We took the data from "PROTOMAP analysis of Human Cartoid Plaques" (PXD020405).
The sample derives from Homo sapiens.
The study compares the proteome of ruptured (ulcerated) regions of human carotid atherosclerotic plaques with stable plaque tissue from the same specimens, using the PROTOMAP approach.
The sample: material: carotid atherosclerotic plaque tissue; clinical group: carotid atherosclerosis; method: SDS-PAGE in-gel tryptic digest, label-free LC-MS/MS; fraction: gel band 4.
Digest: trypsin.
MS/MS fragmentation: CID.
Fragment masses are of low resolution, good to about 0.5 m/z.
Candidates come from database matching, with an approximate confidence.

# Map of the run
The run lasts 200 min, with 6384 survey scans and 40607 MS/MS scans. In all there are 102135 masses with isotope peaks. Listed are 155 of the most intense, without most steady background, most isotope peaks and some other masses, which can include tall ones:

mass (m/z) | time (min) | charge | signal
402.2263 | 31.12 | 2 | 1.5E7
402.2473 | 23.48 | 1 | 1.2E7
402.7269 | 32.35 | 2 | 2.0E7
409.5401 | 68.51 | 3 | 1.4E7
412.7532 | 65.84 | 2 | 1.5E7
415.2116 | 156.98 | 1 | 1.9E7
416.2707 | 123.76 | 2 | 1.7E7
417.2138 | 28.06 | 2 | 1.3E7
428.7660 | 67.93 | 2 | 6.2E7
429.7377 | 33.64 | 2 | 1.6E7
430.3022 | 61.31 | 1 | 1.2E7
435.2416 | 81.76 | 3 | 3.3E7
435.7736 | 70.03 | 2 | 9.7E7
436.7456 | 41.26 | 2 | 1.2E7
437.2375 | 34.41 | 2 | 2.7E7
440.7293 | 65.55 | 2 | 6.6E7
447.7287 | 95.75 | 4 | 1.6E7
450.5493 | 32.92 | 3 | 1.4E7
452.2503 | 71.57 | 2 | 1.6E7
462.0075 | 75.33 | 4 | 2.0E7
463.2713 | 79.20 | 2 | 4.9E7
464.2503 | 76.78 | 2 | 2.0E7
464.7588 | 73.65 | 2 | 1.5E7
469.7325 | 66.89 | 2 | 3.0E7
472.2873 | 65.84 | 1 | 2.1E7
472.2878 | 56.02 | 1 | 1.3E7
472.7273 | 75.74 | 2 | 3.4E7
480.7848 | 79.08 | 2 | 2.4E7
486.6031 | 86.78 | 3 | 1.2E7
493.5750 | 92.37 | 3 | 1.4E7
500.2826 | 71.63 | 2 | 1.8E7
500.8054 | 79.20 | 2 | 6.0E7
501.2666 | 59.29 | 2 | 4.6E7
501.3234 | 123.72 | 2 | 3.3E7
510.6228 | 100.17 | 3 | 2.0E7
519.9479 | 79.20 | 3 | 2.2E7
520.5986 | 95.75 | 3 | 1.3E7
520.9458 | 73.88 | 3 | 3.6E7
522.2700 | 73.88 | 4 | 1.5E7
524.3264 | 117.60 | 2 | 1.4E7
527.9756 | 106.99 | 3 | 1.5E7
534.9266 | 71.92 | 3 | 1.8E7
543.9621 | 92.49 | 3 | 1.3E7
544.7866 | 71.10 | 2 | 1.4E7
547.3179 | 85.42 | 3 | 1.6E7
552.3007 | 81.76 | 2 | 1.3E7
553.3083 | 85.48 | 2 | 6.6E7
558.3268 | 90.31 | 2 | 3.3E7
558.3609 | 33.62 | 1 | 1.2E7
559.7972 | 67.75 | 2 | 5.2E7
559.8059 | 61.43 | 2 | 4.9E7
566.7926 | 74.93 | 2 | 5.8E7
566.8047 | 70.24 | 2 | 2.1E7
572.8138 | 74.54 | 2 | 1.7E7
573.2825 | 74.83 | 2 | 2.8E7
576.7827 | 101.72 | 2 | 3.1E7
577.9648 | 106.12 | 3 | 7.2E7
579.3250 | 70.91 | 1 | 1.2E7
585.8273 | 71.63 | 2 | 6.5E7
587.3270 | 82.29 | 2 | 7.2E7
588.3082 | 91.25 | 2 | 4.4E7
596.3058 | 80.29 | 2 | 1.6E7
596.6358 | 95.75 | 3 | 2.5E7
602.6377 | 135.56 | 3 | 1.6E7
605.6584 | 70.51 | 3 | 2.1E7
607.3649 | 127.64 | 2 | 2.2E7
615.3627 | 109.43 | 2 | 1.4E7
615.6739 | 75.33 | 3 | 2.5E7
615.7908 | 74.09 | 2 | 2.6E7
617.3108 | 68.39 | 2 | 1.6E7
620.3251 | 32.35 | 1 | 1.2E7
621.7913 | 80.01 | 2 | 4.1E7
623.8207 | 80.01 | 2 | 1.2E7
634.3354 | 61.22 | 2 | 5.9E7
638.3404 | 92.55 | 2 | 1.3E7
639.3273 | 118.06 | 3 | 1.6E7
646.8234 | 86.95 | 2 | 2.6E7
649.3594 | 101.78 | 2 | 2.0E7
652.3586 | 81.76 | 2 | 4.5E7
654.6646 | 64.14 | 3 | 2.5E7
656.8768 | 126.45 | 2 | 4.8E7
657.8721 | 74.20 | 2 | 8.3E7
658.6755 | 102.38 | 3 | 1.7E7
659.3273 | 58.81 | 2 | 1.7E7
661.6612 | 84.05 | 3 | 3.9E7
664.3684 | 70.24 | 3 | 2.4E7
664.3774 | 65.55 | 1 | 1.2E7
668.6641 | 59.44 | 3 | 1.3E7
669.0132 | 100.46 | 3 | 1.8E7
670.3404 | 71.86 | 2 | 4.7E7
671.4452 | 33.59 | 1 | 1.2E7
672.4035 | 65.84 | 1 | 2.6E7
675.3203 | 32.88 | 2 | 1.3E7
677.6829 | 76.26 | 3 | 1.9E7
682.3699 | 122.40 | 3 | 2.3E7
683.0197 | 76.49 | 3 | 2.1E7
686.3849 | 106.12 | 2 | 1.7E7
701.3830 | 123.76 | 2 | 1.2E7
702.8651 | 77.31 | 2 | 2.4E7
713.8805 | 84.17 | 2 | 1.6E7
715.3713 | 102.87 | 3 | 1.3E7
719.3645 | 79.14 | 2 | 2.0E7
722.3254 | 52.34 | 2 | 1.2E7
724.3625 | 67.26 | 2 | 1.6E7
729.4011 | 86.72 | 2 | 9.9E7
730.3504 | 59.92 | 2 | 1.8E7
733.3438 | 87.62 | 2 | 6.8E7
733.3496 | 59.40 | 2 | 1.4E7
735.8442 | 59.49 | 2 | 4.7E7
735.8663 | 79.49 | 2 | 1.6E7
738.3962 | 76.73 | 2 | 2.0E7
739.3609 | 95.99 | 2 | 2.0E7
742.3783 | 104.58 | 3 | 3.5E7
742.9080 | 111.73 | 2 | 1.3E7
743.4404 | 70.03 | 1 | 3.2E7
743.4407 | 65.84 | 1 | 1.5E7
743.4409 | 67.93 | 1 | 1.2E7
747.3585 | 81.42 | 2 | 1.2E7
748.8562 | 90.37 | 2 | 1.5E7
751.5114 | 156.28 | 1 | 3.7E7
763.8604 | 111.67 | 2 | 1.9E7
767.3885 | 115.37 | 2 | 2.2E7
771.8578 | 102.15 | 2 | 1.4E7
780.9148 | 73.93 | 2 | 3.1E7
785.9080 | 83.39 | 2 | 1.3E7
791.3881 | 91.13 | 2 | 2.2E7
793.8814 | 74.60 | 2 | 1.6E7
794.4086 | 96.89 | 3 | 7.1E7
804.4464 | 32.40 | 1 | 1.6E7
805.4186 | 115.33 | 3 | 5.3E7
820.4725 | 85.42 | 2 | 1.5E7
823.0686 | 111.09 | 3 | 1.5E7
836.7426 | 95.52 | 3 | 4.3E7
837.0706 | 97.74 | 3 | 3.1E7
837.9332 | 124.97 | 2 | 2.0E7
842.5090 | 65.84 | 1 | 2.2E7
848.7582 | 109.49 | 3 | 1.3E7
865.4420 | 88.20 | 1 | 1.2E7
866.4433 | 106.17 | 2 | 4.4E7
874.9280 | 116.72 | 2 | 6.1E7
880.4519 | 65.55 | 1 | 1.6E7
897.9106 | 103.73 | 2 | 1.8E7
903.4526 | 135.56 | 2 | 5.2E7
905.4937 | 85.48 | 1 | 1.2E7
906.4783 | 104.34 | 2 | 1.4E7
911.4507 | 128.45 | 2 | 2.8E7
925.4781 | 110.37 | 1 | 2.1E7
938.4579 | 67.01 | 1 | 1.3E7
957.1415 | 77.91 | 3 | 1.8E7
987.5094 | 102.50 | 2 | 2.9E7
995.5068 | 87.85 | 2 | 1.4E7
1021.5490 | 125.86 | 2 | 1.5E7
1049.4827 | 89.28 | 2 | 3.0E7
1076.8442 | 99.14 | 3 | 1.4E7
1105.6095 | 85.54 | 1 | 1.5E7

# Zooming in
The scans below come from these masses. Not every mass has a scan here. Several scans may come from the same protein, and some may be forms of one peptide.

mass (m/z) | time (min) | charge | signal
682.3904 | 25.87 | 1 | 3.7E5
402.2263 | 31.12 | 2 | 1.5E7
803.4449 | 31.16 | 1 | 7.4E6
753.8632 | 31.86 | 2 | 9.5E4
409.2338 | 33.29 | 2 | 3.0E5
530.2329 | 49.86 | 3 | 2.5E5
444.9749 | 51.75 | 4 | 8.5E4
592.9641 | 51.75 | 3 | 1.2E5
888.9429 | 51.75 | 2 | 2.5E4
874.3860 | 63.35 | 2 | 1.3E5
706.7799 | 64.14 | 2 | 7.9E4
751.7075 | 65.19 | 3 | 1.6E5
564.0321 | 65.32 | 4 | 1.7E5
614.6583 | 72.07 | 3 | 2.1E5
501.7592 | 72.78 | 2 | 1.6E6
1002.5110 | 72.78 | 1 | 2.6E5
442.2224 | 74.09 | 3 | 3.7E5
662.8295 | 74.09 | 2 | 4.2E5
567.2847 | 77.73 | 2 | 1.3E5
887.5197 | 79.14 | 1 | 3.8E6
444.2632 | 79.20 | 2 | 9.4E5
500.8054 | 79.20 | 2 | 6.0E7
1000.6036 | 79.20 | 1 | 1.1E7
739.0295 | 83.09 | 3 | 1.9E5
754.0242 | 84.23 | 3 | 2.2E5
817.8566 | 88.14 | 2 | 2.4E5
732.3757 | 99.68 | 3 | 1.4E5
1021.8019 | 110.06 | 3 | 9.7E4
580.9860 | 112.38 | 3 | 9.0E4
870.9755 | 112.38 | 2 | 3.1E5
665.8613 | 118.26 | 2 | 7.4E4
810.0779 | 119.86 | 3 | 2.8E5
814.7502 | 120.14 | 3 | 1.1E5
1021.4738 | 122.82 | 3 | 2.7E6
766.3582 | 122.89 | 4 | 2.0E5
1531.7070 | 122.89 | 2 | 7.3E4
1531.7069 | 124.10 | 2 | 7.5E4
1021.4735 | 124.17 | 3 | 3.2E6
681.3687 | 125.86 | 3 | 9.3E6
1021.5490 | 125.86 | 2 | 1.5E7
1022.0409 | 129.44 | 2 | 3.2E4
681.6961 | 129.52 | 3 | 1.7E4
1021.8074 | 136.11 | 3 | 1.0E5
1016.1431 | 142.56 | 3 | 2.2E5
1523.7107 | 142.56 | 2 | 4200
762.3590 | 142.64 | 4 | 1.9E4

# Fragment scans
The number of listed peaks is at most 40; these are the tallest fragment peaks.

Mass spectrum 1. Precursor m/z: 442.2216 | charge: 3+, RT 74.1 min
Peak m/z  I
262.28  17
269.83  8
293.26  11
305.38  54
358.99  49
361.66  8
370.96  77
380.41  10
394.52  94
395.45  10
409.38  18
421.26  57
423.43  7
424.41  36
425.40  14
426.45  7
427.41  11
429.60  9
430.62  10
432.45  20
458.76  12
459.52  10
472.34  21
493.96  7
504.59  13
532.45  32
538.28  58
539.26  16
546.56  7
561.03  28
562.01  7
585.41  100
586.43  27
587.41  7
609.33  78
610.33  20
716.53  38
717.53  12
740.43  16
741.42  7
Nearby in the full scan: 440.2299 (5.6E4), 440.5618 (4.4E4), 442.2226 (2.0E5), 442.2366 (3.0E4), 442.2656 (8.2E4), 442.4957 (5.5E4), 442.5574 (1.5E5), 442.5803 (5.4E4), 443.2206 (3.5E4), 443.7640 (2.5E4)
Identified fragments: {"y2": 262.28, "y4^2+": 269.83, "b5^2+": 293.26, "y5^2+": 305.38, "b6^2+": 358.99, "y6-18^2+": 361.66, "y6^2+": 370.96, "b7^2+": 394.52, "y3": 409.38, "y7^2+": 427.41, "b8^2+": 458.76, "b4": 472.34, "b9^2+": 532.45, "y4": 538.28, "y4 13C": 539.26, "y5": 609.33, "y5 13C": 610.33, "b6": 716.53, "b6 13C": 717.53, "y6": 740.43, "y6 13C": 741.42}
Likeliest peptide: RMALLMAEM[+15.9949]SR
Confidence in the match: confident, 99%
Also possible: nothing close
From: Vinculin (VCL, P18206)

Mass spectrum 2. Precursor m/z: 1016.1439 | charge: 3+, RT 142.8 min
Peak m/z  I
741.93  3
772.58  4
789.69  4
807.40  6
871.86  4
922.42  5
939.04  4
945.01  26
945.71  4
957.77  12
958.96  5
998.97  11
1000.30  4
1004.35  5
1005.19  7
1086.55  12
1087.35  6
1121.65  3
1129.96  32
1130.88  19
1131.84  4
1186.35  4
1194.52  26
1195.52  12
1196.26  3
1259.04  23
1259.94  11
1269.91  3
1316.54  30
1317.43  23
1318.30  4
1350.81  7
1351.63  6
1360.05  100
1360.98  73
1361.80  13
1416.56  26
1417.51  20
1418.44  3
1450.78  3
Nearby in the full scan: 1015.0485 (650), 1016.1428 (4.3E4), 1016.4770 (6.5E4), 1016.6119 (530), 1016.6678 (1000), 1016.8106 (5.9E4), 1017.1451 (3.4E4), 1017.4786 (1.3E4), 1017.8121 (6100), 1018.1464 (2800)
Identified fragments: {"y17^2+ or b17^2+": 957.77, "y20^2+": 1129.96, "y21^2+": 1194.52, "y22^2+": 1259.04, "y23^2+": 1316.54, "y24^2+": 1360.05, "y25^2+ or b13-18": 1416.56, "b26^2+": 1450.78}
Likeliest peptide: TNISDEESEQATEMLVHNAQNLMQSVK
Confidence in the match: confident, 99%
Also possible: nothing close
From: Vinculin (VCL, P18206)

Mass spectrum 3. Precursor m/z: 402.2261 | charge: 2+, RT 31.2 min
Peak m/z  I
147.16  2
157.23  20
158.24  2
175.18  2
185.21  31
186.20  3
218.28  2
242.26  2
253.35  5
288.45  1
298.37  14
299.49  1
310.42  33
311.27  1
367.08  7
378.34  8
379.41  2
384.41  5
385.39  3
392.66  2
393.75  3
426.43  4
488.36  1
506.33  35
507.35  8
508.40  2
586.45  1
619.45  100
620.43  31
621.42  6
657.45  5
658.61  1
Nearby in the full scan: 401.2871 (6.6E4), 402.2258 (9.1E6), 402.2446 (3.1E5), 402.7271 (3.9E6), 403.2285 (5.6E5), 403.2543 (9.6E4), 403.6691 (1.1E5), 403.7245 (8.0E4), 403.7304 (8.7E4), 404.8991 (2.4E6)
Identified fragments: {"a2": 157.23, "b2": 185.21, "y2": 218.28, "b3": 298.37, "y5^2+": 310.42, "y6^2+": 367.08, "y3": 378.34, "y3 13C": 379.41, "b4": 426.43, "y4": 506.33, "y4 13C": 507.35, "b5": 586.45, "y5": 619.45, "y5 13C": 620.43, "b6": 657.45, "b6 13C": 658.61}
Likeliest peptide: ALIQC[+57.0215]AK
Confidence in the match: confident, 99%
Also possible: nothing close
From: Vinculin (VCL, P18206)

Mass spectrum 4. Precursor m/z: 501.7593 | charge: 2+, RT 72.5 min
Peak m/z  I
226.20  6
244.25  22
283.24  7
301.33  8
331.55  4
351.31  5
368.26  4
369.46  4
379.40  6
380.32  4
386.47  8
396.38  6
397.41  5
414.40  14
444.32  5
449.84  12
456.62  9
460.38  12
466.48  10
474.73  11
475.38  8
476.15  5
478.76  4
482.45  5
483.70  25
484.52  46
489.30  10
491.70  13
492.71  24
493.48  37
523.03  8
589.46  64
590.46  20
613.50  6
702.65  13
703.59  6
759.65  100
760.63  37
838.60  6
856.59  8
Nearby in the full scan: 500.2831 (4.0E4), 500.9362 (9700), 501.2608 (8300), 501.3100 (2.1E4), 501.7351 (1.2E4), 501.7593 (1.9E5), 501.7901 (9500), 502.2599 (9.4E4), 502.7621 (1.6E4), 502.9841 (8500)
Identified fragments: {"b2-18": 283.24, "b2": 301.33, "a3": 386.47, "b3-18": 396.38, "b3": 414.40, "y3": 460.38, "y4": 589.46, "y4 13C": 590.46, "y5": 702.65, "y5 13C": 703.59}
Likeliest peptide: YHLEERR
Confidence in the match: probable, 90%
Also possible: nothing close
From: CASP8-associated protein 2 (CASP8AP2, Q9UKL3)

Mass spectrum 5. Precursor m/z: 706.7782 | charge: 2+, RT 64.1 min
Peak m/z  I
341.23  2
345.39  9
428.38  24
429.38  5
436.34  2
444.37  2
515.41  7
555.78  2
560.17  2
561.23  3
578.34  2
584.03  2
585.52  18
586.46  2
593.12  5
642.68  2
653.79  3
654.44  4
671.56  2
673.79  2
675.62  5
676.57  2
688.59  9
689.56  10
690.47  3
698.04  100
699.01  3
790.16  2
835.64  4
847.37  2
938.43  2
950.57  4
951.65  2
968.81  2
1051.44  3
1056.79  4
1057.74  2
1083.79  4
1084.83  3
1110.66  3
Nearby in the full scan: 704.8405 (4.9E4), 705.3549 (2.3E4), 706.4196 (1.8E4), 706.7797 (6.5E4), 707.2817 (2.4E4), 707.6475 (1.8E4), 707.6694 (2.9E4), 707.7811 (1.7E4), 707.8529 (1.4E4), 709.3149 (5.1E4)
Identified fragments: {"y3": 345.39, "y5": 515.41, "b4-17": 561.23, "b4": 578.34, "y6": 675.62, "y6 13C": 676.57, "precursor-18^2+": 698.04, "y7": 835.64, "b7-17": 938.43, "y8": 950.57, "y8 13C": 951.65, "b8-17": 1051.44, "y9": 1110.66}
Likeliest peptide: QC[+71.0371]C[+57.0215]DC[+57.0215]C[+57.0215]GLGLR
Confidence in the match: probable, 90%
Also possible: nothing close
From: Fibulin-2 (FBLN2, P98095)

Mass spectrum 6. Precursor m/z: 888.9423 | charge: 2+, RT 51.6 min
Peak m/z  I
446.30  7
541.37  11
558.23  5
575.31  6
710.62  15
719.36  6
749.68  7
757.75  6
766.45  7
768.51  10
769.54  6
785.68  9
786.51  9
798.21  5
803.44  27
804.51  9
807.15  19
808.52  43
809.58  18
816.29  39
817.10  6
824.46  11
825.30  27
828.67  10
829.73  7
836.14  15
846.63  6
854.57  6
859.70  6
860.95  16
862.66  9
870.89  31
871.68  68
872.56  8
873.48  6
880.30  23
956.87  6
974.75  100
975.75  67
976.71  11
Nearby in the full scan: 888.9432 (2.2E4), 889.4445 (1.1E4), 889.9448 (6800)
Identified fragments: {"y4": 446.30, "b5-18": 541.37, "y12^2+": 710.62, "b7": 803.44, "b7 13C": 804.51, "b14^2+": 816.29, "y14^2+": 824.46, "y8": 974.75, "y8 13C": 975.75}
Likeliest peptide: EVENSEDPKFREAVK
Confidence in the match: confident, 99%
Also possible: nothing close
From: Vinculin (VCL, P18206)

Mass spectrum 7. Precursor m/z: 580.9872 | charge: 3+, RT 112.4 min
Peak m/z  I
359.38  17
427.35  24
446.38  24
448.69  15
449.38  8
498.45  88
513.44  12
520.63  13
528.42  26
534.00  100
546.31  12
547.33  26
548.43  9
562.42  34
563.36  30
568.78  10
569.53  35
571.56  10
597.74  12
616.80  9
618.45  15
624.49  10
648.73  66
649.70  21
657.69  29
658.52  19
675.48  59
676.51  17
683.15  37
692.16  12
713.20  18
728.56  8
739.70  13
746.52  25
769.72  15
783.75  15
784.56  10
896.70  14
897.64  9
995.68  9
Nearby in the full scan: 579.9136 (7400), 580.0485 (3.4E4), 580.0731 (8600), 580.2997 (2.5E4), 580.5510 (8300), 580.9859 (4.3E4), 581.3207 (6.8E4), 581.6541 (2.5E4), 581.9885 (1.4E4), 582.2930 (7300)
Identified fragments: {"y3": 359.38, "b4": 427.35, "y4": 446.38, "b9^2+": 498.45, "b10^2+": 534.00, "y5": 547.33, "y5 13C": 548.43, "b11^2+": 562.42, "y6": 618.45, "a6": 624.49, "b13^2+": 648.73, "y7": 675.48, "y7 13C": 676.51, "b14-18^2+": 683.15, "b14^2+": 692.16, "b15-18^2+": 739.70, "y8": 746.52, "y15-18^2+": 769.72, "b8": 896.70, "b8 13C": 897.64, "b9": 995.68}
Likeliest peptide: ANIQPQMLVAGATSIAR
Confidence in the match: confident, 99%
Also possible: nothing close
From: Vinculin (VCL, P18206)

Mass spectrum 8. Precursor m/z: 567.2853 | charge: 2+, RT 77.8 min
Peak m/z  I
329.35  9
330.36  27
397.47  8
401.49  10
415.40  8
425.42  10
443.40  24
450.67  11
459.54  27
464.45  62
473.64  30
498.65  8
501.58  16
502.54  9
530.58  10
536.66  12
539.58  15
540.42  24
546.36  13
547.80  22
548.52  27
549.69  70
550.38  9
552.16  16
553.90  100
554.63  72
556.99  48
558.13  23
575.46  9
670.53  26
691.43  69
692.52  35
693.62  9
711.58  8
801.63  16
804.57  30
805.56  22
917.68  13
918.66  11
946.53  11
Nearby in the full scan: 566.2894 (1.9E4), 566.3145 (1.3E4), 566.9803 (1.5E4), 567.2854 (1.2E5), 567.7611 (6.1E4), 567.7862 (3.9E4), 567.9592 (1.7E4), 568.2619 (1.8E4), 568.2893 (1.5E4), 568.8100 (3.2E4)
Identified fragments: {"b3": 330.36, "a4": 415.40, "b4-18": 425.42, "b4": 443.40, "y7^2+": 459.54, "y3": 464.45, "y4-17": 546.36, "b6": 670.53, "y5": 691.43, "y5 13C": 692.52, "y6": 804.57, "y7": 917.68}
Likeliest peptide: TN[+0.9840]LLQVC[+57.0215]ER
Confidence in the match: probable, 95%
Also possible: nothing close
From: Vinculin (VCL, P18206)

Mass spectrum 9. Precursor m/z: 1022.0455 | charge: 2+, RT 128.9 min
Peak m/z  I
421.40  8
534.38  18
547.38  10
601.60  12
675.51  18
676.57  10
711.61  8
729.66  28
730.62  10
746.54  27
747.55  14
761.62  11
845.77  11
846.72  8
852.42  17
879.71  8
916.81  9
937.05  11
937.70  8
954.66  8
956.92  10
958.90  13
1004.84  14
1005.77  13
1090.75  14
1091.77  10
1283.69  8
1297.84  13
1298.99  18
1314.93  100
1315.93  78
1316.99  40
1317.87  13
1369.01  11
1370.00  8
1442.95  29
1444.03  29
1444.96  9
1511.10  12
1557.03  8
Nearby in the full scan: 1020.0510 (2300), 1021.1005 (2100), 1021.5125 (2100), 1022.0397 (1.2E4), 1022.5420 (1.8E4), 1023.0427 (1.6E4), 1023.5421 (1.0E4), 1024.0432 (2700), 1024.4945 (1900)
Relative to scan 7, this peptide measures about 302.14 Da heavier. The peaks in common include that scan's y5, y7 and y8. Shifted by that mass: that scan's b4 to 729.66 (b7 here), b9 to 1297.84 (b12 here).
Identified fragments: {"y5": 547.38, "b6": 601.60, "y7": 675.51, "y7 13C": 676.57, "b7-18": 711.61, "b7": 729.66, "b7 13C": 730.62, "y8": 746.54, "y8 13C": 747.55, "y9": 845.77, "b9-17": 937.70, "b9": 954.66, "y10": 958.90, "b12": 1297.84, "y13": 1314.93, "y13 13C": 1315.93, "b13": 1369.01, "b13 13C": 1370.00, "y14": 1442.95, "y14 13C": 1444.03}
Likeliest peptide: VAMAN[+0.9840]IQPQMLVAGATSIAR
Confidence in the match: possible, 55%
Also possible: VAMANIQ[+0.9840]PQMLVAGATSIAR (unlikely, 15%); VAMANIQPQ[+0.9840]MLVAGATSIAR (unlikely, 5%); another sequence or form (unlikely, 25%)
From: Vinculin (VCL, P18206), if the peptide is right

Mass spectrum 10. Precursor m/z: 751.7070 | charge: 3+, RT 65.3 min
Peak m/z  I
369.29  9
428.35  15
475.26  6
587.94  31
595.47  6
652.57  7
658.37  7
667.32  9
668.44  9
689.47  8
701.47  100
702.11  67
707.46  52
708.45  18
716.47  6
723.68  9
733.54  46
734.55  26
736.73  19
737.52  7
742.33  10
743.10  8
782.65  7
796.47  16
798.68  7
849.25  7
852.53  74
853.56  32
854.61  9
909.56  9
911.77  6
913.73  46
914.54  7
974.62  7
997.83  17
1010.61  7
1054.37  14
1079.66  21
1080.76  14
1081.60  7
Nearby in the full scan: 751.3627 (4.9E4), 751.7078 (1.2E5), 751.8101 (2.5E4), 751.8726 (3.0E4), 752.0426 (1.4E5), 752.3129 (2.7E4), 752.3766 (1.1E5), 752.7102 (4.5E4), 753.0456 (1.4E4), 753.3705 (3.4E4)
Identified fragments: {"y4": 428.35, "b8^2+": 475.26, "b10^2+": 587.94, "y11-18^2+": 595.47, "b5": 658.37, "y6-18": 667.32, "b13^2+": 736.73, "y7": 782.65, "y15^2+": 798.68, "b15^2+": 849.25, "b7": 852.53, "y17^2+": 911.77, "b16^2+": 913.73, "b18^2+": 997.83, "b19^2+": 1054.37, "y10": 1079.66, "y10 13C": 1080.76}
Likeliest peptide: TC[+57.0215]R[+14.0157]PEGHPPQPEAPQEPALK
Confidence in the match: possible, 45%
Also possible: TC[+57.0215]RPE[+14.0157]GHPPQPEAPQEPALK (possible, 40%)
From: Fibulin-2 (FBLN2, P98095)

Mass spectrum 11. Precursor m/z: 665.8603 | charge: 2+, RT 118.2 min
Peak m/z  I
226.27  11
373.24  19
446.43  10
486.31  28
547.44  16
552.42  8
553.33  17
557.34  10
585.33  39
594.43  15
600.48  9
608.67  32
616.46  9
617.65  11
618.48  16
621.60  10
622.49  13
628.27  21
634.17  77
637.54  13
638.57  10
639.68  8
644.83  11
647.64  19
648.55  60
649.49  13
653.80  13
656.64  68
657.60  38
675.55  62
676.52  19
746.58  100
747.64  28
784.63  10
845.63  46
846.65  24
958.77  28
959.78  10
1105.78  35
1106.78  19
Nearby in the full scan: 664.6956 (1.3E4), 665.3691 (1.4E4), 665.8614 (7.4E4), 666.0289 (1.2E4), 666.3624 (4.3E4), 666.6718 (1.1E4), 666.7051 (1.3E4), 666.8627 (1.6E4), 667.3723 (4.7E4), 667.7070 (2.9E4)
Against scan 7, this peptide measures about 410.23 Da lighter. The peaks in common include that scan's y4, y5, y6, y7 and y8. Moved by the same mass: scan 7's b8 to 486.31 (b4 here), b9 to 585.33 (b5 here).
Identified fragments: {"b2": 226.27, "b3": 373.24, "y4": 446.43, "b4": 486.31, "y5": 547.44, "b5": 585.33, "y6-18": 600.48, "y12^2+": 617.65, "y6": 618.48, "y7": 675.55, "y7 13C": 676.52, "y8": 746.58, "y8 13C": 747.64, "b8": 784.63, "y9": 845.63, "y9 13C": 846.65, "y10": 958.77, "y10 13C": 959.78, "y11": 1105.78, "y11 13C": 1106.78}
Likeliest peptide: PQM[+15.9949]LVAGATSIAR
Confidence in the match: confident, 99%
Also possible: nothing close
From: Vinculin (VCL, P18206)

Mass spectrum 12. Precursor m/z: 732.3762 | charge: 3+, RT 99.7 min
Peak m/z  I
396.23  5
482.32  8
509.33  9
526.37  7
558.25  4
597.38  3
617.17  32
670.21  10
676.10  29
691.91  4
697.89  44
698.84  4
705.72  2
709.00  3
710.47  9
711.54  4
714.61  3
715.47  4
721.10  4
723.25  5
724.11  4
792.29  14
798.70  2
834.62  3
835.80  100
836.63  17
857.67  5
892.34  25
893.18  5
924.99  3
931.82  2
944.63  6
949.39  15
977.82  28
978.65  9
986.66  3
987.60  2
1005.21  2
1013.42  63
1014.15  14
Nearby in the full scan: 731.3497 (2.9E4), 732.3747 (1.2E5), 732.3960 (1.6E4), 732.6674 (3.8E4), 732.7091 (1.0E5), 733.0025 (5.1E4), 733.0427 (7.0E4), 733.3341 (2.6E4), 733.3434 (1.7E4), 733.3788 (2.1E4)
Identified fragments: {"y4": 482.32, "b6-17": 509.33, "b6": 526.37, "y5": 597.38, "b14^2+": 670.21, "y19^3+": 676.10, "y6": 710.47, "y6 13C": 711.54, "y14^2+": 792.29, "y15^2+": 835.80, "y16^2+ or b18-18^2+": 892.34, "y8": 944.63, "y17^2+": 949.39, "y18^2+": 977.82, "y19^2+": 1013.42}
Likeliest peptide: AVAGNISDPGLQKSFLDSGYR
Confidence in the match: confident, 99%
Also possible: nothing close
From: Vinculin (VCL, P18206)

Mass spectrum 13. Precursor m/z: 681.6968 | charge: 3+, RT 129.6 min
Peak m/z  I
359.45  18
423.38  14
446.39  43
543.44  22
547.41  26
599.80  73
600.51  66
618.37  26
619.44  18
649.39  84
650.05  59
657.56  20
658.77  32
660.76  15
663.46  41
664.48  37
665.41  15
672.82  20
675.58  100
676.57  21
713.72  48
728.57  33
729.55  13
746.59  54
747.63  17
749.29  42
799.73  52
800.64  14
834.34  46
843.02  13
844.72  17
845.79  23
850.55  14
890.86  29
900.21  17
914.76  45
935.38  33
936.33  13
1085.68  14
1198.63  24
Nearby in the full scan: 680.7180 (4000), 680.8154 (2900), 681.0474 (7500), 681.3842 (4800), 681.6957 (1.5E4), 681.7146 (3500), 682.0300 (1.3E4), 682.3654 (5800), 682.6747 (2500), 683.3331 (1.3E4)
Identified fragments: {"y3": 359.45, "y9^2+": 423.38, "y4": 446.39, "b10^2+": 543.44, "y5": 547.41, "b11^2+": 599.80, "b6": 600.51, "y6": 618.37, "b12^2+": 649.39, "y7-18": 657.56, "y13^2+": 658.77, "y7": 675.58, "y7 13C": 676.57, "b14^2+": 713.72, "b7": 728.57, "y8": 746.59, "y8 13C": 747.63, "b15^2+": 749.29, "b16^2+": 799.73, "b17-18^2+": 834.34, "b17^2+": 843.02, "y9": 845.79, "b18-18^2+": 890.86, "b19^2+": 935.38, "b10": 1085.68, "b11": 1198.63}
Likeliest peptide: VAMANIQPQ[+0.9840]MLVAGATSIAR
Confidence in the match: possible, 40%
Also possible: VAMANIQ[+0.9840]PQMLVAGATSIAR (unlikely, 30%); VAMAN[+0.9840]IQPQMLVAGATSIAR (unlikely, 25%)
From: Vinculin (VCL, P18206)

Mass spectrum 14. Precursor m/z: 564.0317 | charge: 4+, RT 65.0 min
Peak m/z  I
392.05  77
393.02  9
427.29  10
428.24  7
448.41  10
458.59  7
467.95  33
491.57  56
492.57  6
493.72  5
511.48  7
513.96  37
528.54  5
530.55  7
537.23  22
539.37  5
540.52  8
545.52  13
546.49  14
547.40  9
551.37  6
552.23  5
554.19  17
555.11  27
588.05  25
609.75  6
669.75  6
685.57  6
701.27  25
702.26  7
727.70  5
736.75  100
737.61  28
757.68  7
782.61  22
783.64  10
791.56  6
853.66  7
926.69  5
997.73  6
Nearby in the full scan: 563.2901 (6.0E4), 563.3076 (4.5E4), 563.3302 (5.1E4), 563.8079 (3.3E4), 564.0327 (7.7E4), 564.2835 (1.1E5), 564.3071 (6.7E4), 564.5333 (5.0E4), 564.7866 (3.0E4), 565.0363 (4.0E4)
Identified fragments: {"y7^2+": 392.05, "y8^2+": 427.29, "b12^3+": 467.95, "b13^3+": 491.57, "y5-18": 539.37, "y6": 685.57, "b6": 701.27, "b6 13C": 702.26, "b13^2+": 736.75, "y7": 782.61, "y7 13C": 783.64, "y8": 853.66, "b18^2+": 997.73}
Likeliest peptide: TC[+57.0215]RPEGHPPQPE[+14.0157]APQEPALK
Confidence in the match: unlikely, 15%
Also possible: TC[+57.0215]RPE[+14.0157]GHPPQPEAPQEPALK (unlikely, 10%); TC[+57.0215]R[+14.0157]PEGHPPQPEAPQEPALK (unlikely, 10%); another sequence or form (likely, 65%)
From: Fibulin-2 (FBLN2, P98095), if the peptide is right

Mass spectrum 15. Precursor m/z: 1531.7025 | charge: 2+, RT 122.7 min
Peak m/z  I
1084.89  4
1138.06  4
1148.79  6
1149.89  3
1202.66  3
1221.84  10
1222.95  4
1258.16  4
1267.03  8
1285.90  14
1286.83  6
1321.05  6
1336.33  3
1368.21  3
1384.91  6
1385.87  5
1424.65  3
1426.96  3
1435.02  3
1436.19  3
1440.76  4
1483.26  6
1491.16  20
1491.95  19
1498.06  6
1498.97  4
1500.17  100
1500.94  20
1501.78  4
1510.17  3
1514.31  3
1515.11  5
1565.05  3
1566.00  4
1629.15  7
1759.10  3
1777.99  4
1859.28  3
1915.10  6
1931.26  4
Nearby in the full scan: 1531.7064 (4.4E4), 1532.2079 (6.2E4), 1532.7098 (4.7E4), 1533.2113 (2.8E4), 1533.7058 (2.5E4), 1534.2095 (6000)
Identified fragments: {"y10": 1148.79, "y10 13C": 1149.89, "y22^2+": 1267.03, "y11": 1285.90, "y11 13C": 1286.83, "y12": 1384.91, "y12 13C": 1385.87, "y13": 1498.06, "y13 13C": 1498.97, "b14": 1566.00, "y14": 1629.15, "b16": 1777.99, "y16": 1859.28, "b17": 1915.10}
Likeliest peptide: TNISDEESEQATEMLVHNAQNLM[+15.9949]QSVK
Confidence in the match: probable, 90%
Also possible: nothing close
From: Vinculin (VCL, P18206)

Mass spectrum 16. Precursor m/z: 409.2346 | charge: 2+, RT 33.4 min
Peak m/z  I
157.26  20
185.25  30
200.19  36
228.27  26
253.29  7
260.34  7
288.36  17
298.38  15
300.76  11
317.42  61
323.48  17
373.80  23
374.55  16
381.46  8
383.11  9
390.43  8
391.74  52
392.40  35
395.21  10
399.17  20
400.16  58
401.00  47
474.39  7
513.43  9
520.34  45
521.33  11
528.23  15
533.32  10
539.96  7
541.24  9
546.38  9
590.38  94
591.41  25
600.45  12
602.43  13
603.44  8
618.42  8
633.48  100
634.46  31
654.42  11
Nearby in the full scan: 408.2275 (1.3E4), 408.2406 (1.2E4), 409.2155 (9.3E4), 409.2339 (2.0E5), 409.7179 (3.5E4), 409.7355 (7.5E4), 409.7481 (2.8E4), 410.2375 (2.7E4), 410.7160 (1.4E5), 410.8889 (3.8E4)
Compared with scan 3, this peptide measures about 14.02 Da heavier. The peaks in common include scan 3's b2 and b3. Moved by the same mass, divided by the ion's charge: scan 3's b5 to 600.45, y3 to 392.40, y4 to 520.34, y5 to 633.48, y5^2+ to 317.42.
Identified fragments: {"a2": 157.26, "b2": 185.25, "y2-18": 200.19, "b3": 298.38, "y5^2+": 317.42, "y6^2+": 373.80, "y3": 392.40, "precursor-18^2+": 400.16, "y4": 520.34, "y4 13C": 521.33, "b5": 600.45, "y5": 633.48, "y5 13C": 634.46, "b6-17": 654.42}
Likeliest peptide: ALIQC[+71.0371]AK
Confidence in the match: likely, 75%
Also possible: another sequence or form (unlikely, 25%)
From: Vinculin (VCL, P18206), if the peptide is right

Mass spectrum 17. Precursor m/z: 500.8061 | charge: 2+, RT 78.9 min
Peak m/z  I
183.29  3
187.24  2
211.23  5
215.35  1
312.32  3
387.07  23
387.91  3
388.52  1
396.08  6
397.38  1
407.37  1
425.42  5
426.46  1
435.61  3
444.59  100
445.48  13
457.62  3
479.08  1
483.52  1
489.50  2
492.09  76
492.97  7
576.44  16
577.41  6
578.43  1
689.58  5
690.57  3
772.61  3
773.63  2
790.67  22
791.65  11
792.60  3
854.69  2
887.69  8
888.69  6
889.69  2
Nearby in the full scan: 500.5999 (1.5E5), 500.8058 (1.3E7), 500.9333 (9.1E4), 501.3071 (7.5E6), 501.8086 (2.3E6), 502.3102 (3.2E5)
Identified fragments: {"a2": 183.29, "b2": 211.23, "b3": 312.32, "y7-18^2+": 387.07, "y7^2+": 396.08, "b4-18": 407.37, "b4": 425.42, "b4 13C": 426.46, "y8^2+": 444.59, "precursor-18^2+": 492.09, "y5": 576.44, "y5 13C": 577.41, "y6": 689.58, "y6 13C": 690.57, "y7-18": 772.61, "y7": 790.67, "y7 13C": 791.65, "y8": 887.69, "y8 13C": 888.69}
Likeliest peptide: IPTISTQLK
Confidence in the match: confident, 99%
Also possible: nothing close
From: Vinculin (VCL, P18206)

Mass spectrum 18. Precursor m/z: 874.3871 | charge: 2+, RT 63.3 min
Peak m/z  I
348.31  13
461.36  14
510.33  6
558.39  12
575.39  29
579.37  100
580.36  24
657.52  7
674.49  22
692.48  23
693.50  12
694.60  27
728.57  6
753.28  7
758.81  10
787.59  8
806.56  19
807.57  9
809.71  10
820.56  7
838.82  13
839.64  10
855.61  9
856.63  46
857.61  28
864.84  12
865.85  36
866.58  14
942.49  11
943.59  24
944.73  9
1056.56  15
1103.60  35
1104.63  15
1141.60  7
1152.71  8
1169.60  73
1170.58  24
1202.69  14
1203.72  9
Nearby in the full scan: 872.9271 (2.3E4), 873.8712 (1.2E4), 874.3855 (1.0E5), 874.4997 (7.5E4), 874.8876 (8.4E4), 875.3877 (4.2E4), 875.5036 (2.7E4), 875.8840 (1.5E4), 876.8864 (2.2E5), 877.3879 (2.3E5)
Identified fragments: {"y5": 579.37, "y5 13C": 580.36, "y6-18": 674.49, "y6": 692.48, "y6 13C": 693.50, "y12^2+": 694.60, "y14^2+ or b14^2+": 787.59, "y7": 806.56, "y7 13C": 807.57, "precursor-18^2+": 865.85, "b8": 942.49, "y8": 943.59, "y8 13C": 944.73, "b9": 1056.56, "y9": 1103.60, "y9 13C": 1104.63, "a10": 1141.60, "b10": 1169.60, "b10 13C": 1170.58, "y10": 1202.69, "y10 13C": 1203.72}
Likeliest peptide: C[+71.0371]GEGQVC[+57.0215]HNLPGSYR
Confidence in the match: likely, 75%
Also possible: another sequence or form (unlikely, 25%)
From: Fibulin-2 (FBLN2, P98095), if the peptide is right

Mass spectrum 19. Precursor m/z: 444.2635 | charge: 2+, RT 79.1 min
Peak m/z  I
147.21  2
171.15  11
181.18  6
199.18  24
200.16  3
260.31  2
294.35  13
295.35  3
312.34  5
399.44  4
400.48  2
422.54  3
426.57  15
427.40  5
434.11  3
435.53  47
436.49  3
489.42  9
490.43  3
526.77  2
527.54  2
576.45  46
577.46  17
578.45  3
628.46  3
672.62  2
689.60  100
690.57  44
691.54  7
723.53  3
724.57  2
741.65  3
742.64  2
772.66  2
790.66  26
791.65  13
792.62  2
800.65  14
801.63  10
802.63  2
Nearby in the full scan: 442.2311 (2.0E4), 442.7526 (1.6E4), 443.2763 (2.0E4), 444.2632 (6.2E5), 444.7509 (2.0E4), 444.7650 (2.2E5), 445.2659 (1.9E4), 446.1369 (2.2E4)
Relative to scan 17, this peptide measures about 113.09 Da lighter. The two peak together, so the shorter may have broken off the longer in the ion source. The peaks in common include that scan's y5, y6 and y7. Shifted by that mass: scan 17's b3 to 199.18 (b2 here), b4 to 312.34 (b3 here).
Identified fragments: {"y1": 147.21, "a2": 171.15, "b2-18": 181.18, "b2": 199.18, "y2": 260.31, "b3-18": 294.35, "b3": 312.34, "b4": 399.44, "precursor-18^2+": 435.53, "y4": 489.42, "y4 13C": 490.43, "y5": 576.45, "y5 13C": 577.46, "b6": 628.46, "y6-17": 672.62, "y6": 689.60, "y6 13C": 690.57, "b7-18": 723.53, "b7": 741.65, "b7 13C": 742.64, "y7-18": 772.66, "y7": 790.66, "y7 13C": 791.65}
Likeliest peptide: PTISTQLK
Confidence in the match: confident, 99%
Also possible: nothing close
From: Vinculin (VCL, P18206)

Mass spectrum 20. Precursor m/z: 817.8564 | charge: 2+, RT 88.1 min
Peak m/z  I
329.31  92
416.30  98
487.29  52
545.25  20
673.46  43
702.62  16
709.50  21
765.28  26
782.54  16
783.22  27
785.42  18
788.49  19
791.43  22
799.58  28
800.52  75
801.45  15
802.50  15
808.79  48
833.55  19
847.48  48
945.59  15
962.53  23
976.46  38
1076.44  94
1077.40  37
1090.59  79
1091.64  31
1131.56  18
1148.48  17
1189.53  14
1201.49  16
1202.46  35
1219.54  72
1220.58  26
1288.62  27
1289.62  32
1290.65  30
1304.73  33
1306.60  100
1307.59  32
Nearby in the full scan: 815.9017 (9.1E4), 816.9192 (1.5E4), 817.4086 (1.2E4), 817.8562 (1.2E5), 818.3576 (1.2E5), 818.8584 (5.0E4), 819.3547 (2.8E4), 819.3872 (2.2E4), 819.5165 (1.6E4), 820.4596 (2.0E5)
Identified fragments: {"y3": 329.31, "y4": 416.30, "y5": 487.29, "b5": 545.25, "y6": 673.46, "y12^2+": 709.50, "b7": 788.49, "precursor-18^2+": 808.79, "y7": 847.48, "b8": 962.53, "y8": 976.46, "y9": 1090.59, "y9 13C": 1091.64, "b9-17": 1131.56, "b9": 1148.48, "y10": 1189.53, "b10-18": 1201.49, "b10": 1219.54, "b10 13C": 1220.58, "b11-18": 1288.62, "b11-17": 1289.62, "b11-17 13C": 1290.65, "y11": 1304.73, "b11": 1306.60, "b11 13C": 1307.59}
Likeliest peptide: GC[+57.0215]IDVNEC[+71.0371]WASPGR
Confidence in the match: probable, 90%
Also possible: nothing close
From: Fibulin-2 (FBLN2, P98095)

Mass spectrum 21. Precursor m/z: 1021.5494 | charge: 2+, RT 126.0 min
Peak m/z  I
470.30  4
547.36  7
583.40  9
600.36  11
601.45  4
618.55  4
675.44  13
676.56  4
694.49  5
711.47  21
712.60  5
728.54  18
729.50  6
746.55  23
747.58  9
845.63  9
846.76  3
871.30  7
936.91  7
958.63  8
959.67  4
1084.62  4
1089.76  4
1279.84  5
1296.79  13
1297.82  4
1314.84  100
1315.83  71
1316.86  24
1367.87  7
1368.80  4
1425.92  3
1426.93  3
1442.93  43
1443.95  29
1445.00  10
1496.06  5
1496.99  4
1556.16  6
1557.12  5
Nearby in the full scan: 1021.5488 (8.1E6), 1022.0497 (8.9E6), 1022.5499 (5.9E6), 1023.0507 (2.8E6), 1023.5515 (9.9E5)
Compared with scan 7, this peptide measures about 301.14 Da heavier. The peaks in common include scan 7's y5, y6, y7 and y8. Shifted by that mass: that scan's b4 to 728.54 (b7 here), b9 to 1296.79 (b12 here).
Identified fragments: {"b5-17": 470.30, "y5": 547.36, "b6-17": 583.40, "b6": 600.36, "y6": 618.55, "y7": 675.44, "y7 13C": 676.56, "b7-17": 711.47, "b7-17 13C": 712.60, "b7": 728.54, "y8": 746.55, "y8 13C": 747.58, "y9": 845.63, "y9 13C": 846.76, "y17^2+": 871.30, "y18^2+": 936.91, "y10": 958.63, "y10 13C": 959.67, "b10": 1084.62, "y11": 1089.76, "b12-17": 1279.84, "b12": 1296.79, "y13": 1314.84, "y13 13C": 1315.83, "b13": 1367.87, "b13 13C": 1368.80, "y14-17": 1425.92, "y14-17 13C": 1426.93, "y14": 1442.93, "y14 13C": 1443.95, "b15": 1496.06, "b15 13C": 1496.99}
Likeliest peptide: VAMANIQPQMLVAGATSIAR
Confidence in the match: confident, 99%
Also possible: nothing close
From: Vinculin (VCL, P18206)

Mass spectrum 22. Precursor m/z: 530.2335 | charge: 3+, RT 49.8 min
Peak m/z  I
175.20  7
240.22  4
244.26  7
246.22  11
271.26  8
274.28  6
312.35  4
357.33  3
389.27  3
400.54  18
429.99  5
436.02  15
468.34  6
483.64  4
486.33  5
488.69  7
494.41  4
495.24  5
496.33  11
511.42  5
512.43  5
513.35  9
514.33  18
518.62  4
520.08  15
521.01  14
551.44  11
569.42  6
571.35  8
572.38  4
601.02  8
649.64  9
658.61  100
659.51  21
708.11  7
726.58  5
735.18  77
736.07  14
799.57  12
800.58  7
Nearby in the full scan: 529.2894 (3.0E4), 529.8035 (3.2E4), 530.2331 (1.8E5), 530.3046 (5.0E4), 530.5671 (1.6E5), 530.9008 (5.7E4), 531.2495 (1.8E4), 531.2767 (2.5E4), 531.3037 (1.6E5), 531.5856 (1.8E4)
Identified fragments: {"y1": 175.20, "a2": 246.22, "b2": 274.28, "y2": 312.35, "b6-18^2+": 357.33, "b3": 389.27, "y7^2+": 429.99, "y4": 468.34, "y8^2+": 494.41, "y9^2+ or y5-18": 551.44, "y5": 569.42, "y10^2+": 601.02, "y11-18^2+": 649.64, "y11^2+": 658.61}
Likeliest peptide: C[+71.0371]VDVNEC[+57.0215]ETGVHR
Confidence in the match: likely, 75%
Also possible: another sequence or form (unlikely, 25%)
From: Fibulin-2 (FBLN2, P98095), if the peptide is right

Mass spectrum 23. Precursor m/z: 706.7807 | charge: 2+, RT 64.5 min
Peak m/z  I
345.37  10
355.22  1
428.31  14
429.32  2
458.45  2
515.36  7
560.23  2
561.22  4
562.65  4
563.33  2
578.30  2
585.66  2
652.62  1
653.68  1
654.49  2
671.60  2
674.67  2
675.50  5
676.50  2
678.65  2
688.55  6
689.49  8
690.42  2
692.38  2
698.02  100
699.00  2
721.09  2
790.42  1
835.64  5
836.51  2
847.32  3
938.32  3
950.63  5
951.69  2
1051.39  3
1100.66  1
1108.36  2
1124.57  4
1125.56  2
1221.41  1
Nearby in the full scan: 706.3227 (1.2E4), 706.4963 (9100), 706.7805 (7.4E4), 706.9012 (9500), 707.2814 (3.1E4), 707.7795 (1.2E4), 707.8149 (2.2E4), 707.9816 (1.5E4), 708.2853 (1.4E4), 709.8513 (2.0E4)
Same precursor as scan 5 and at about the same time. A modification may sit on another residue here, which would move the fragments between the two sites. Shared peaks include scan 5's b4, y3, y5, y6, y7 and y8.
Identified fragments: {"y3": 345.37, "y4": 458.45, "y5": 515.36, "b4-17": 561.22, "b4": 578.30, "y6": 675.50, "y6 13C": 676.50, "precursor-18^2+": 698.02, "y7": 835.64, "y7 13C": 836.51, "b7-17": 938.32, "y8": 950.63, "y8 13C": 951.69, "b8-17": 1051.39, "y9": 1124.57}
Likeliest peptide: QC[+57.0215]C[+71.0371]DC[+57.0215]C[+57.0215]GLGLR
Confidence in the match: probable, 90%
Also possible: nothing close
From: Fibulin-2 (FBLN2, P98095)

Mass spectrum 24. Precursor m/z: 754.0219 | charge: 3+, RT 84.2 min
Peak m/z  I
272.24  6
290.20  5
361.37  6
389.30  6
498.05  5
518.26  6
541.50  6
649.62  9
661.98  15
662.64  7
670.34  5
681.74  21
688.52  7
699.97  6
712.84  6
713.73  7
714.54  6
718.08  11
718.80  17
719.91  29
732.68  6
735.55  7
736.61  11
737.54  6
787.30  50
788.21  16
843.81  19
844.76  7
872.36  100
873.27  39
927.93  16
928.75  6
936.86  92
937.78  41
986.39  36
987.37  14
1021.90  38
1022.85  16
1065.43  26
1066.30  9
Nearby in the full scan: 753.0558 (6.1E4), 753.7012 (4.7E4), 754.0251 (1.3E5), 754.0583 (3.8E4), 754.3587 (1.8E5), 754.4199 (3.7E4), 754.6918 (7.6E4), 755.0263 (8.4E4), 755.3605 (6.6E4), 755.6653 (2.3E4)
Identified fragments: {"b3-18": 272.24, "b3": 290.20, "b4": 389.30, "y9^2+": 498.05, "b5": 518.26, "y10^2+": 541.50, "y12^2+": 649.62, "b7-18": 670.34, "b7": 688.52, "y13^2+": 699.97, "y14^2+": 787.30, "y15^2+": 843.81, "y16^2+": 872.36, "y17-17^2+ or y17-18^2+": 927.93, "y17^2+": 936.86, "y18^2+": 986.39, "y19^2+": 1021.90, "y20^2+": 1065.43}
Likeliest peptide: MSAVEGIC[+71.0371]TSESPVIDHQGTK
Confidence in the match: likely, 65%
Also possible: another sequence or form (unlikely, 35%)
From: Complement C5 (C5, P01031), if the peptide is right

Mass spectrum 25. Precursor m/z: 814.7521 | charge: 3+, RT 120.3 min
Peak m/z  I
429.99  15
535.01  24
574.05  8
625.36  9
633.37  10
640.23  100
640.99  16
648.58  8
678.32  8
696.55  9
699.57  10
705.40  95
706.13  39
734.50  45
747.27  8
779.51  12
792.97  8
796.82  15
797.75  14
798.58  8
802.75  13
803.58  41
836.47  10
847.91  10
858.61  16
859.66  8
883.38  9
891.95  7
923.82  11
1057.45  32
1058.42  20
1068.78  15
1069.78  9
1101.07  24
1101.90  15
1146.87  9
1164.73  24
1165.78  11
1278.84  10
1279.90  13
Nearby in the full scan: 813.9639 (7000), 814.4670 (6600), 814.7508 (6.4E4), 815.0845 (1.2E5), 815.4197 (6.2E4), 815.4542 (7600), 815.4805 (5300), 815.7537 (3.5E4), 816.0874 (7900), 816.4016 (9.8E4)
Identified fragments: {"y7^2+": 429.99, "y9^2+": 535.01, "b11-18^2+": 574.05, "y5": 633.37, "y11^2+": 640.23, "b6": 678.32, "y12^2+": 696.55, "y13^2+": 747.27, "b15^2+": 792.97, "b8": 836.47, "y15^2+": 847.91, "y7": 858.61, "y7 13C": 859.66, "y16^2+": 883.38, "y17-18^2+": 923.82, "y9": 1068.78, "y9 13C": 1069.78, "b11": 1164.73, "b11 13C": 1165.78, "y11": 1278.84}
Likeliest peptide: SEFSQVASNTIPLPLPQPNTC[+71.0371]K
Confidence in the match: unlikely, 35%
Also possible: another sequence or form (likely, 65%)
From: Fibulin-2 (FBLN2, P98095), if the peptide is right

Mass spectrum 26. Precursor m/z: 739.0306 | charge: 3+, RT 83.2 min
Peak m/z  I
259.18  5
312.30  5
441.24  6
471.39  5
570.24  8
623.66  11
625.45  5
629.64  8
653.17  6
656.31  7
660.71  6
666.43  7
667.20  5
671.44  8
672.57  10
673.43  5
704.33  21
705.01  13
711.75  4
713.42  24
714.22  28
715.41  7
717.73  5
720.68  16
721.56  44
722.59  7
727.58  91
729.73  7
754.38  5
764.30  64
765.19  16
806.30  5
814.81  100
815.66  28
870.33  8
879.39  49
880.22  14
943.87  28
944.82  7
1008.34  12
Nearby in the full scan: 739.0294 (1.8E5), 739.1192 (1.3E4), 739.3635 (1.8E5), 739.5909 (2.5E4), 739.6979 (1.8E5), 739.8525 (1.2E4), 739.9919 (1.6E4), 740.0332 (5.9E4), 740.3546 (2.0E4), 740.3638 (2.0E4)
Identified fragments: {"b4-18": 441.24, "y4": 471.39, "b5-18": 570.24, "y17^3+": 629.64, "y12^2+": 656.31, "y18^3+": 672.57, "y13-18^2+": 704.33, "y6 or y13^2+": 713.42, "y14^2+": 764.30, "y15^2+": 814.81, "y16^2+": 879.39, "y17^2+": 943.87, "y18^2+": 1008.34}
Likeliest peptide: EAEEETTNDN[+0.9840]GVLVLEPARK
Confidence in the match: unlikely, 35%
Also possible: another sequence or form (likely, 65%)
From: Cell surface glycoprotein MUC18 (MCAM, P43121), if the peptide is right

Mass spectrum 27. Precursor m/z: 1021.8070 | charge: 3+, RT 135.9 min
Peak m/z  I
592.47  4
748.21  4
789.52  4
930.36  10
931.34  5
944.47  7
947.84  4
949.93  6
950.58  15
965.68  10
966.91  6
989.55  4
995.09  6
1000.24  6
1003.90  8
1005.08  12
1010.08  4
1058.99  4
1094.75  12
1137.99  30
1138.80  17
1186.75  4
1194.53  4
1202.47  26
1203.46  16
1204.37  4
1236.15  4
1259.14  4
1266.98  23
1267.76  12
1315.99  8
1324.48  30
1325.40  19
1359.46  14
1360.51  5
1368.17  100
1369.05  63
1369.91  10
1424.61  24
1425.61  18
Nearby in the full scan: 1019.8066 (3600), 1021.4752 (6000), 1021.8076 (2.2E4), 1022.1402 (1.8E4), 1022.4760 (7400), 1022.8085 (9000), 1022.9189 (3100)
Identified fragments: {"y5": 592.47, "b7": 789.52, "y16^2+ or y8-17": 930.36, "b17^2+ or y17^2+": 965.68, "b19^2+": 1058.99, "y19^2+": 1094.75, "y20^2+": 1137.99, "y21^2+": 1202.47, "y22^2+": 1266.98, "y23^2+": 1324.48, "y24^2+": 1368.17, "y25^2+": 1424.61}
Likeliest peptide: TNISDEESEQATEM[+15.9949]LVHN[+0.9840]AQNLMQSVK
Confidence in the match: likely, 65%
Also possible: TNISDEESEQATEM[+15.9949]LVHNAQN[+0.9840]LMQSVK (unlikely, 10%); another sequence or form (unlikely, 25%)
From: Vinculin (VCL, P18206), if the peptide is right

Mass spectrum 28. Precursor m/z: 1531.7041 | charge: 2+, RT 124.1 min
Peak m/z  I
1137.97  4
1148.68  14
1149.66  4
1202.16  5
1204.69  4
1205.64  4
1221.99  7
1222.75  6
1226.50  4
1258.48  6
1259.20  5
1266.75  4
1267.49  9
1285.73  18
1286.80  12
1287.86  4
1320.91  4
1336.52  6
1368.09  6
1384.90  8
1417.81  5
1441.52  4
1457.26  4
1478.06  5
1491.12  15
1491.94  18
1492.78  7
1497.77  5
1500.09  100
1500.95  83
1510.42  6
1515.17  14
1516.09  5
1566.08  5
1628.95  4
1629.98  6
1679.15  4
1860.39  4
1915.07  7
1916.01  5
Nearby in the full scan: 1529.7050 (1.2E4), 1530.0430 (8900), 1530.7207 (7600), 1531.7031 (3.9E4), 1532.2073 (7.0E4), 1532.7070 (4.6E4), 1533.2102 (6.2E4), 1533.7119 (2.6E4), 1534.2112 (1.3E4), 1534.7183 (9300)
Same precursor as scan 15. The peaks in common include that scan's b17, y10, y11, y12, y13, y14 and y22^2+.
Identified fragments: {"y10": 1148.68, "y10 13C": 1149.66, "y21^2+": 1202.16, "b11": 1204.69, "b11 13C": 1205.64, "y22^2+": 1266.75, "y11": 1285.73, "y11 13C": 1286.80, "y12": 1384.90, "y13": 1497.77, "y14": 1628.95, "b17": 1915.07, "b17 13C": 1916.01}
Likeliest peptide: TNISDEESEQATEMLVHNAQNLM[+15.9949]QSVK
Confidence in the match: probable, 90%
Also possible: nothing close
From: Vinculin (VCL, P18206)

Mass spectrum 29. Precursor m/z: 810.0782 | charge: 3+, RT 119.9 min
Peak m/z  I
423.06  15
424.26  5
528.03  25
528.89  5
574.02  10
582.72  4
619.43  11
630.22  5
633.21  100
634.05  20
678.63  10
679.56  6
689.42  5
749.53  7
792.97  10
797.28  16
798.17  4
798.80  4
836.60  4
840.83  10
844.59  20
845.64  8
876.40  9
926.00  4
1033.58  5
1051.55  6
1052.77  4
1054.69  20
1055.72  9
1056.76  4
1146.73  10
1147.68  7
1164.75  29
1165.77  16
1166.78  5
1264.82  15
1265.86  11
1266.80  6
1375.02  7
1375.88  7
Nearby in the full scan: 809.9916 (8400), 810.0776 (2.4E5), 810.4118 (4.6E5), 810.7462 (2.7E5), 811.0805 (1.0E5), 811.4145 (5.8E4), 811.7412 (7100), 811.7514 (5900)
Identified fragments: {"y7^2+": 423.06, "y9^2+": 528.03, "b11-18^2+": 574.02, "y5": 619.43, "y11^2+": 633.21, "y12^2+": 689.42, "b7": 749.53, "b15^2+": 792.97, "y14^2+": 797.28, "b8": 836.60, "y15^2+": 840.83, "y7": 844.59, "y7 13C": 845.64, "y16^2+": 876.40, "b10-18": 1033.58, "b10": 1051.55, "y9": 1054.69, "y9 13C": 1055.72, "b11-18": 1146.73, "b11": 1164.75, "b11 13C": 1165.77, "y11": 1264.82, "y11 13C": 1265.86, "b13": 1375.02, "b13 13C": 1375.88}
Likeliest peptide: SEFSQVASNTIPLPLPQPNTC[+57.0215]K
Confidence in the match: probable, 90%
Also possible: nothing close
From: Fibulin-2 (FBLN2, P98095)

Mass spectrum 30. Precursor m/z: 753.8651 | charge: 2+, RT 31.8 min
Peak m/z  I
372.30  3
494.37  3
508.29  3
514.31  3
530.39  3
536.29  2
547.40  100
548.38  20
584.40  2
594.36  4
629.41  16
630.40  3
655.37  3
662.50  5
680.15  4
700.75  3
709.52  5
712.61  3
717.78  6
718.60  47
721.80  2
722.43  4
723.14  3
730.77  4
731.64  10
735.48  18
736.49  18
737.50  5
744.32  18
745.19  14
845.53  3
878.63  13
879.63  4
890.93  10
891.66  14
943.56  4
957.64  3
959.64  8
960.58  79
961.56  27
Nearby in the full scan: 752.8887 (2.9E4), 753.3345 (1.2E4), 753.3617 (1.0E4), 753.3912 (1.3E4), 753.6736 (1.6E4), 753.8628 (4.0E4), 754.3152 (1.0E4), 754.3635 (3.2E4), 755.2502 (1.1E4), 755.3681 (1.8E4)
Identified fragments: {"b4": 514.31, "y4-17": 530.39, "y4": 547.40, "y4 13C": 548.38, "b5": 629.41, "b5 13C": 630.40, "y5": 662.50, "b7": 845.53, "y7": 878.63, "y7 13C": 879.63, "b8-17": 943.56, "b8": 960.58, "b8 13C": 961.56}
Likeliest peptide: REVEN[+0.9840]SEDPKFR
Confidence in the match: possible, 55%
Also possible: another sequence or form (possible, 45%)
From: Vinculin (VCL, P18206), if the peptide is right

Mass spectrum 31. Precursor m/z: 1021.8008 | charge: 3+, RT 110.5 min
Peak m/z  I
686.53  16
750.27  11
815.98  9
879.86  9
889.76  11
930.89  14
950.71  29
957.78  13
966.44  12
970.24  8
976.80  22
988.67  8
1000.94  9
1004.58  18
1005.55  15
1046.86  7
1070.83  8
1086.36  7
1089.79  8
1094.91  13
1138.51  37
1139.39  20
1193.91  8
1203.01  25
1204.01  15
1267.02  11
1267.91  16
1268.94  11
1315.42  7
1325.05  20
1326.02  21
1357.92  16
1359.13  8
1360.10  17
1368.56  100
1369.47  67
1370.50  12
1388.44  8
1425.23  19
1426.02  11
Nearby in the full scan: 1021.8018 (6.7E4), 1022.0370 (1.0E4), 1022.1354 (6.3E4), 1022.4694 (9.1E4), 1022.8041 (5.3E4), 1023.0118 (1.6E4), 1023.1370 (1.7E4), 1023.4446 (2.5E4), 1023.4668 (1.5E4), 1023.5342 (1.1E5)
Identified fragments: {"y13^2+": 750.27, "y15^2+": 879.86, "b16^2+": 889.76, "y16^2+": 930.89, "b17^2+ or y17-17^2+": 957.78, "y17^2+": 966.44, "y19^2+": 1094.91, "y20^2+": 1138.51, "y21^2+": 1203.01, "y22^2+": 1267.02, "y23-18^2+": 1315.42, "y23^2+": 1325.05, "y24^2+": 1368.56}
Likeliest peptide: TNISDEESEQATEMLVHNAQN[+0.9840]LM[+15.9949]QSVK
Confidence in the match: unlikely, 30%
Also possible: TNISDEESEQATEMLVHN[+0.9840]AQNLM[+15.9949]QSVK (unlikely, 25%); TNISDEESEQATEMLVHNAQ[+0.9840]NLM[+15.9949]QSVK (unlikely, 10%); TNISDEESEQATEM[+15.9949]LVHN[+0.9840]AQNLMQSVK (unlikely, 10%); another sequence or form (unlikely, 25%)
From: Vinculin (VCL, P18206), if the peptide is right

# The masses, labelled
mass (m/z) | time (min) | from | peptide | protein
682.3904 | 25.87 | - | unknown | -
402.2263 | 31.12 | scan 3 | ALIQC[+57.0215]AK | VCL
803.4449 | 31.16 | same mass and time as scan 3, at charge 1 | ALIQC[+57.0215]AK | VCL
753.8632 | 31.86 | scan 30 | REVEN[+0.9840]SEDPKFR (uncertain) | VCL, if the peptide is right
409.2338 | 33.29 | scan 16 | ALIQC[+71.0371]AK (uncertain) | VCL, if the peptide is right
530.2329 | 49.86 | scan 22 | C[+71.0371]VDVNEC[+57.0215]ETGVHR (uncertain) | FBLN2, if the peptide is right
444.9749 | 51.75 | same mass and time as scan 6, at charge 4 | EVENSEDPKFREAVK | VCL
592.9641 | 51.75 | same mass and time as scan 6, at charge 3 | EVENSEDPKFREAVK | VCL
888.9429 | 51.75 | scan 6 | EVENSEDPKFREAVK | VCL
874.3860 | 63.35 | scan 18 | C[+71.0371]GEGQVC[+57.0215]HNLPGSYR (uncertain) | FBLN2, if the peptide is right
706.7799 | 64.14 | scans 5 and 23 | QC[+71.0371]C[+57.0215]DC[+57.0215]C[+57.0215]GLGLR | FBLN2
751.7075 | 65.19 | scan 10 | TC[+57.0215]R[+14.0157]PEGHPPQPEAPQEPALK (site uncertain) | FBLN2
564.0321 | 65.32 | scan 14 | TC[+57.0215]RPEGHPPQPE[+14.0157]APQEPALK (only a guess) | FBLN2, if the peptide is right
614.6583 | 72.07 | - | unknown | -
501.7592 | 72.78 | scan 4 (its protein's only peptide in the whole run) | YHLEERR | CASP8AP2 (rests on one peptide)
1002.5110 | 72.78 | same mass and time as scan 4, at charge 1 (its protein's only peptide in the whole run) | YHLEERR | CASP8AP2 (rests on one peptide)
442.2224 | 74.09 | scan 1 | RMALLMAEM[+15.9949]SR | VCL
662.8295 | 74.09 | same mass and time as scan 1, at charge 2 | RMALLMAEM[+15.9949]SR | VCL
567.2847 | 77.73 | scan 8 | TN[+0.9840]LLQVC[+57.0215]ER | VCL
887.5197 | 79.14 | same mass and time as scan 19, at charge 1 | PTISTQLK | VCL
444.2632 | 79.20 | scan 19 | PTISTQLK | VCL
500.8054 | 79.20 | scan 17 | IPTISTQLK | VCL
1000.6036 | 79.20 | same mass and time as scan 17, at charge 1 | IPTISTQLK | VCL
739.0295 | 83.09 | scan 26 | EAEEETTNDN[+0.9840]GVLVLEPARK (only a guess) | MCAM, if the peptide is right
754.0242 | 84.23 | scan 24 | MSAVEGIC[+71.0371]TSESPVIDHQGTK (uncertain) | C5, if the peptide is right
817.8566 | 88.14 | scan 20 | GC[+57.0215]IDVNEC[+71.0371]WASPGR | FBLN2
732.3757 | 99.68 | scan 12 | AVAGNISDPGLQKSFLDSGYR | VCL
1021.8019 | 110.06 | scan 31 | TNISDEESEQATEMLVHNAQN[+0.9840]LM[+15.9949]QSVK (only a guess) | VCL, if the peptide is right
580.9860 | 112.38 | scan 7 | ANIQPQMLVAGATSIAR | VCL
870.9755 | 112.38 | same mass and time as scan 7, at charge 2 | ANIQPQMLVAGATSIAR | VCL
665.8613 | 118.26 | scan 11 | PQM[+15.9949]LVAGATSIAR | VCL
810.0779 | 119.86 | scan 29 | SEFSQVASNTIPLPLPQPNTC[+57.0215]K | FBLN2
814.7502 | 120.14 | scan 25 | SEFSQVASNTIPLPLPQPNTC[+71.0371]K (only a guess) | FBLN2, if the peptide is right
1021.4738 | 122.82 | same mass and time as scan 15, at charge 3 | TNISDEESEQATEMLVHNAQNLM[+15.9949]QSVK | VCL
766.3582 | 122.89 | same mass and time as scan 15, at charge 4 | TNISDEESEQATEMLVHNAQNLM[+15.9949]QSVK | VCL
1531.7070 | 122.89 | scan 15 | TNISDEESEQATEMLVHNAQNLM[+15.9949]QSVK | VCL
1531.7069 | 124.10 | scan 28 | TNISDEESEQATEMLVHNAQNLM[+15.9949]QSVK | VCL
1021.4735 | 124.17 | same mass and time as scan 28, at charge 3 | TNISDEESEQATEMLVHNAQNLM[+15.9949]QSVK | VCL
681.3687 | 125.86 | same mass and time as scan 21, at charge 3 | VAMANIQPQMLVAGATSIAR | VCL
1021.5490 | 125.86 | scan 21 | VAMANIQPQMLVAGATSIAR | VCL
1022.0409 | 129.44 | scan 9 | VAMAN[+0.9840]IQPQMLVAGATSIAR (uncertain) | VCL, if the peptide is right
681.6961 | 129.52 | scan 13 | VAMANIQPQ[+0.9840]MLVAGATSIAR (site uncertain) | VCL
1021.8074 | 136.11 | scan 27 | TNISDEESEQATEM[+15.9949]LVHN[+0.9840]AQNLMQSVK (uncertain) | VCL, if the peptide is right
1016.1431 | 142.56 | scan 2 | TNISDEESEQATEMLVHNAQNLMQSVK | VCL
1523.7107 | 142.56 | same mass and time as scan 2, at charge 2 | TNISDEESEQATEMLVHNAQNLMQSVK | VCL
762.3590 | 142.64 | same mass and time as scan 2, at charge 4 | TNISDEESEQATEMLVHNAQNLMQSVK | VCL

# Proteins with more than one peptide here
- Scans 1, 2, 3, 6, 7, 8, 11, 12, 13, 15, 17, 19, 21 and 28: 11 peptides of Vinculin (VCL, P18206). These scans cover residues 739-758, 770-784, 803-823, 993-1003, 1014-1020, 1047-1064 and 1077-1103 of its 1134 residues. Scans 9, 16, 27, 30 and 31 may belong here too.
- Scans 5, 10, 20, 23 and 29: 4 peptides of Fibulin-2 (FBLN2, P98095). These scans cover residues 517-527, 643-684 and 898-911 of its 1184 residues. Scans 14, 18, 22 and 25 may belong here too.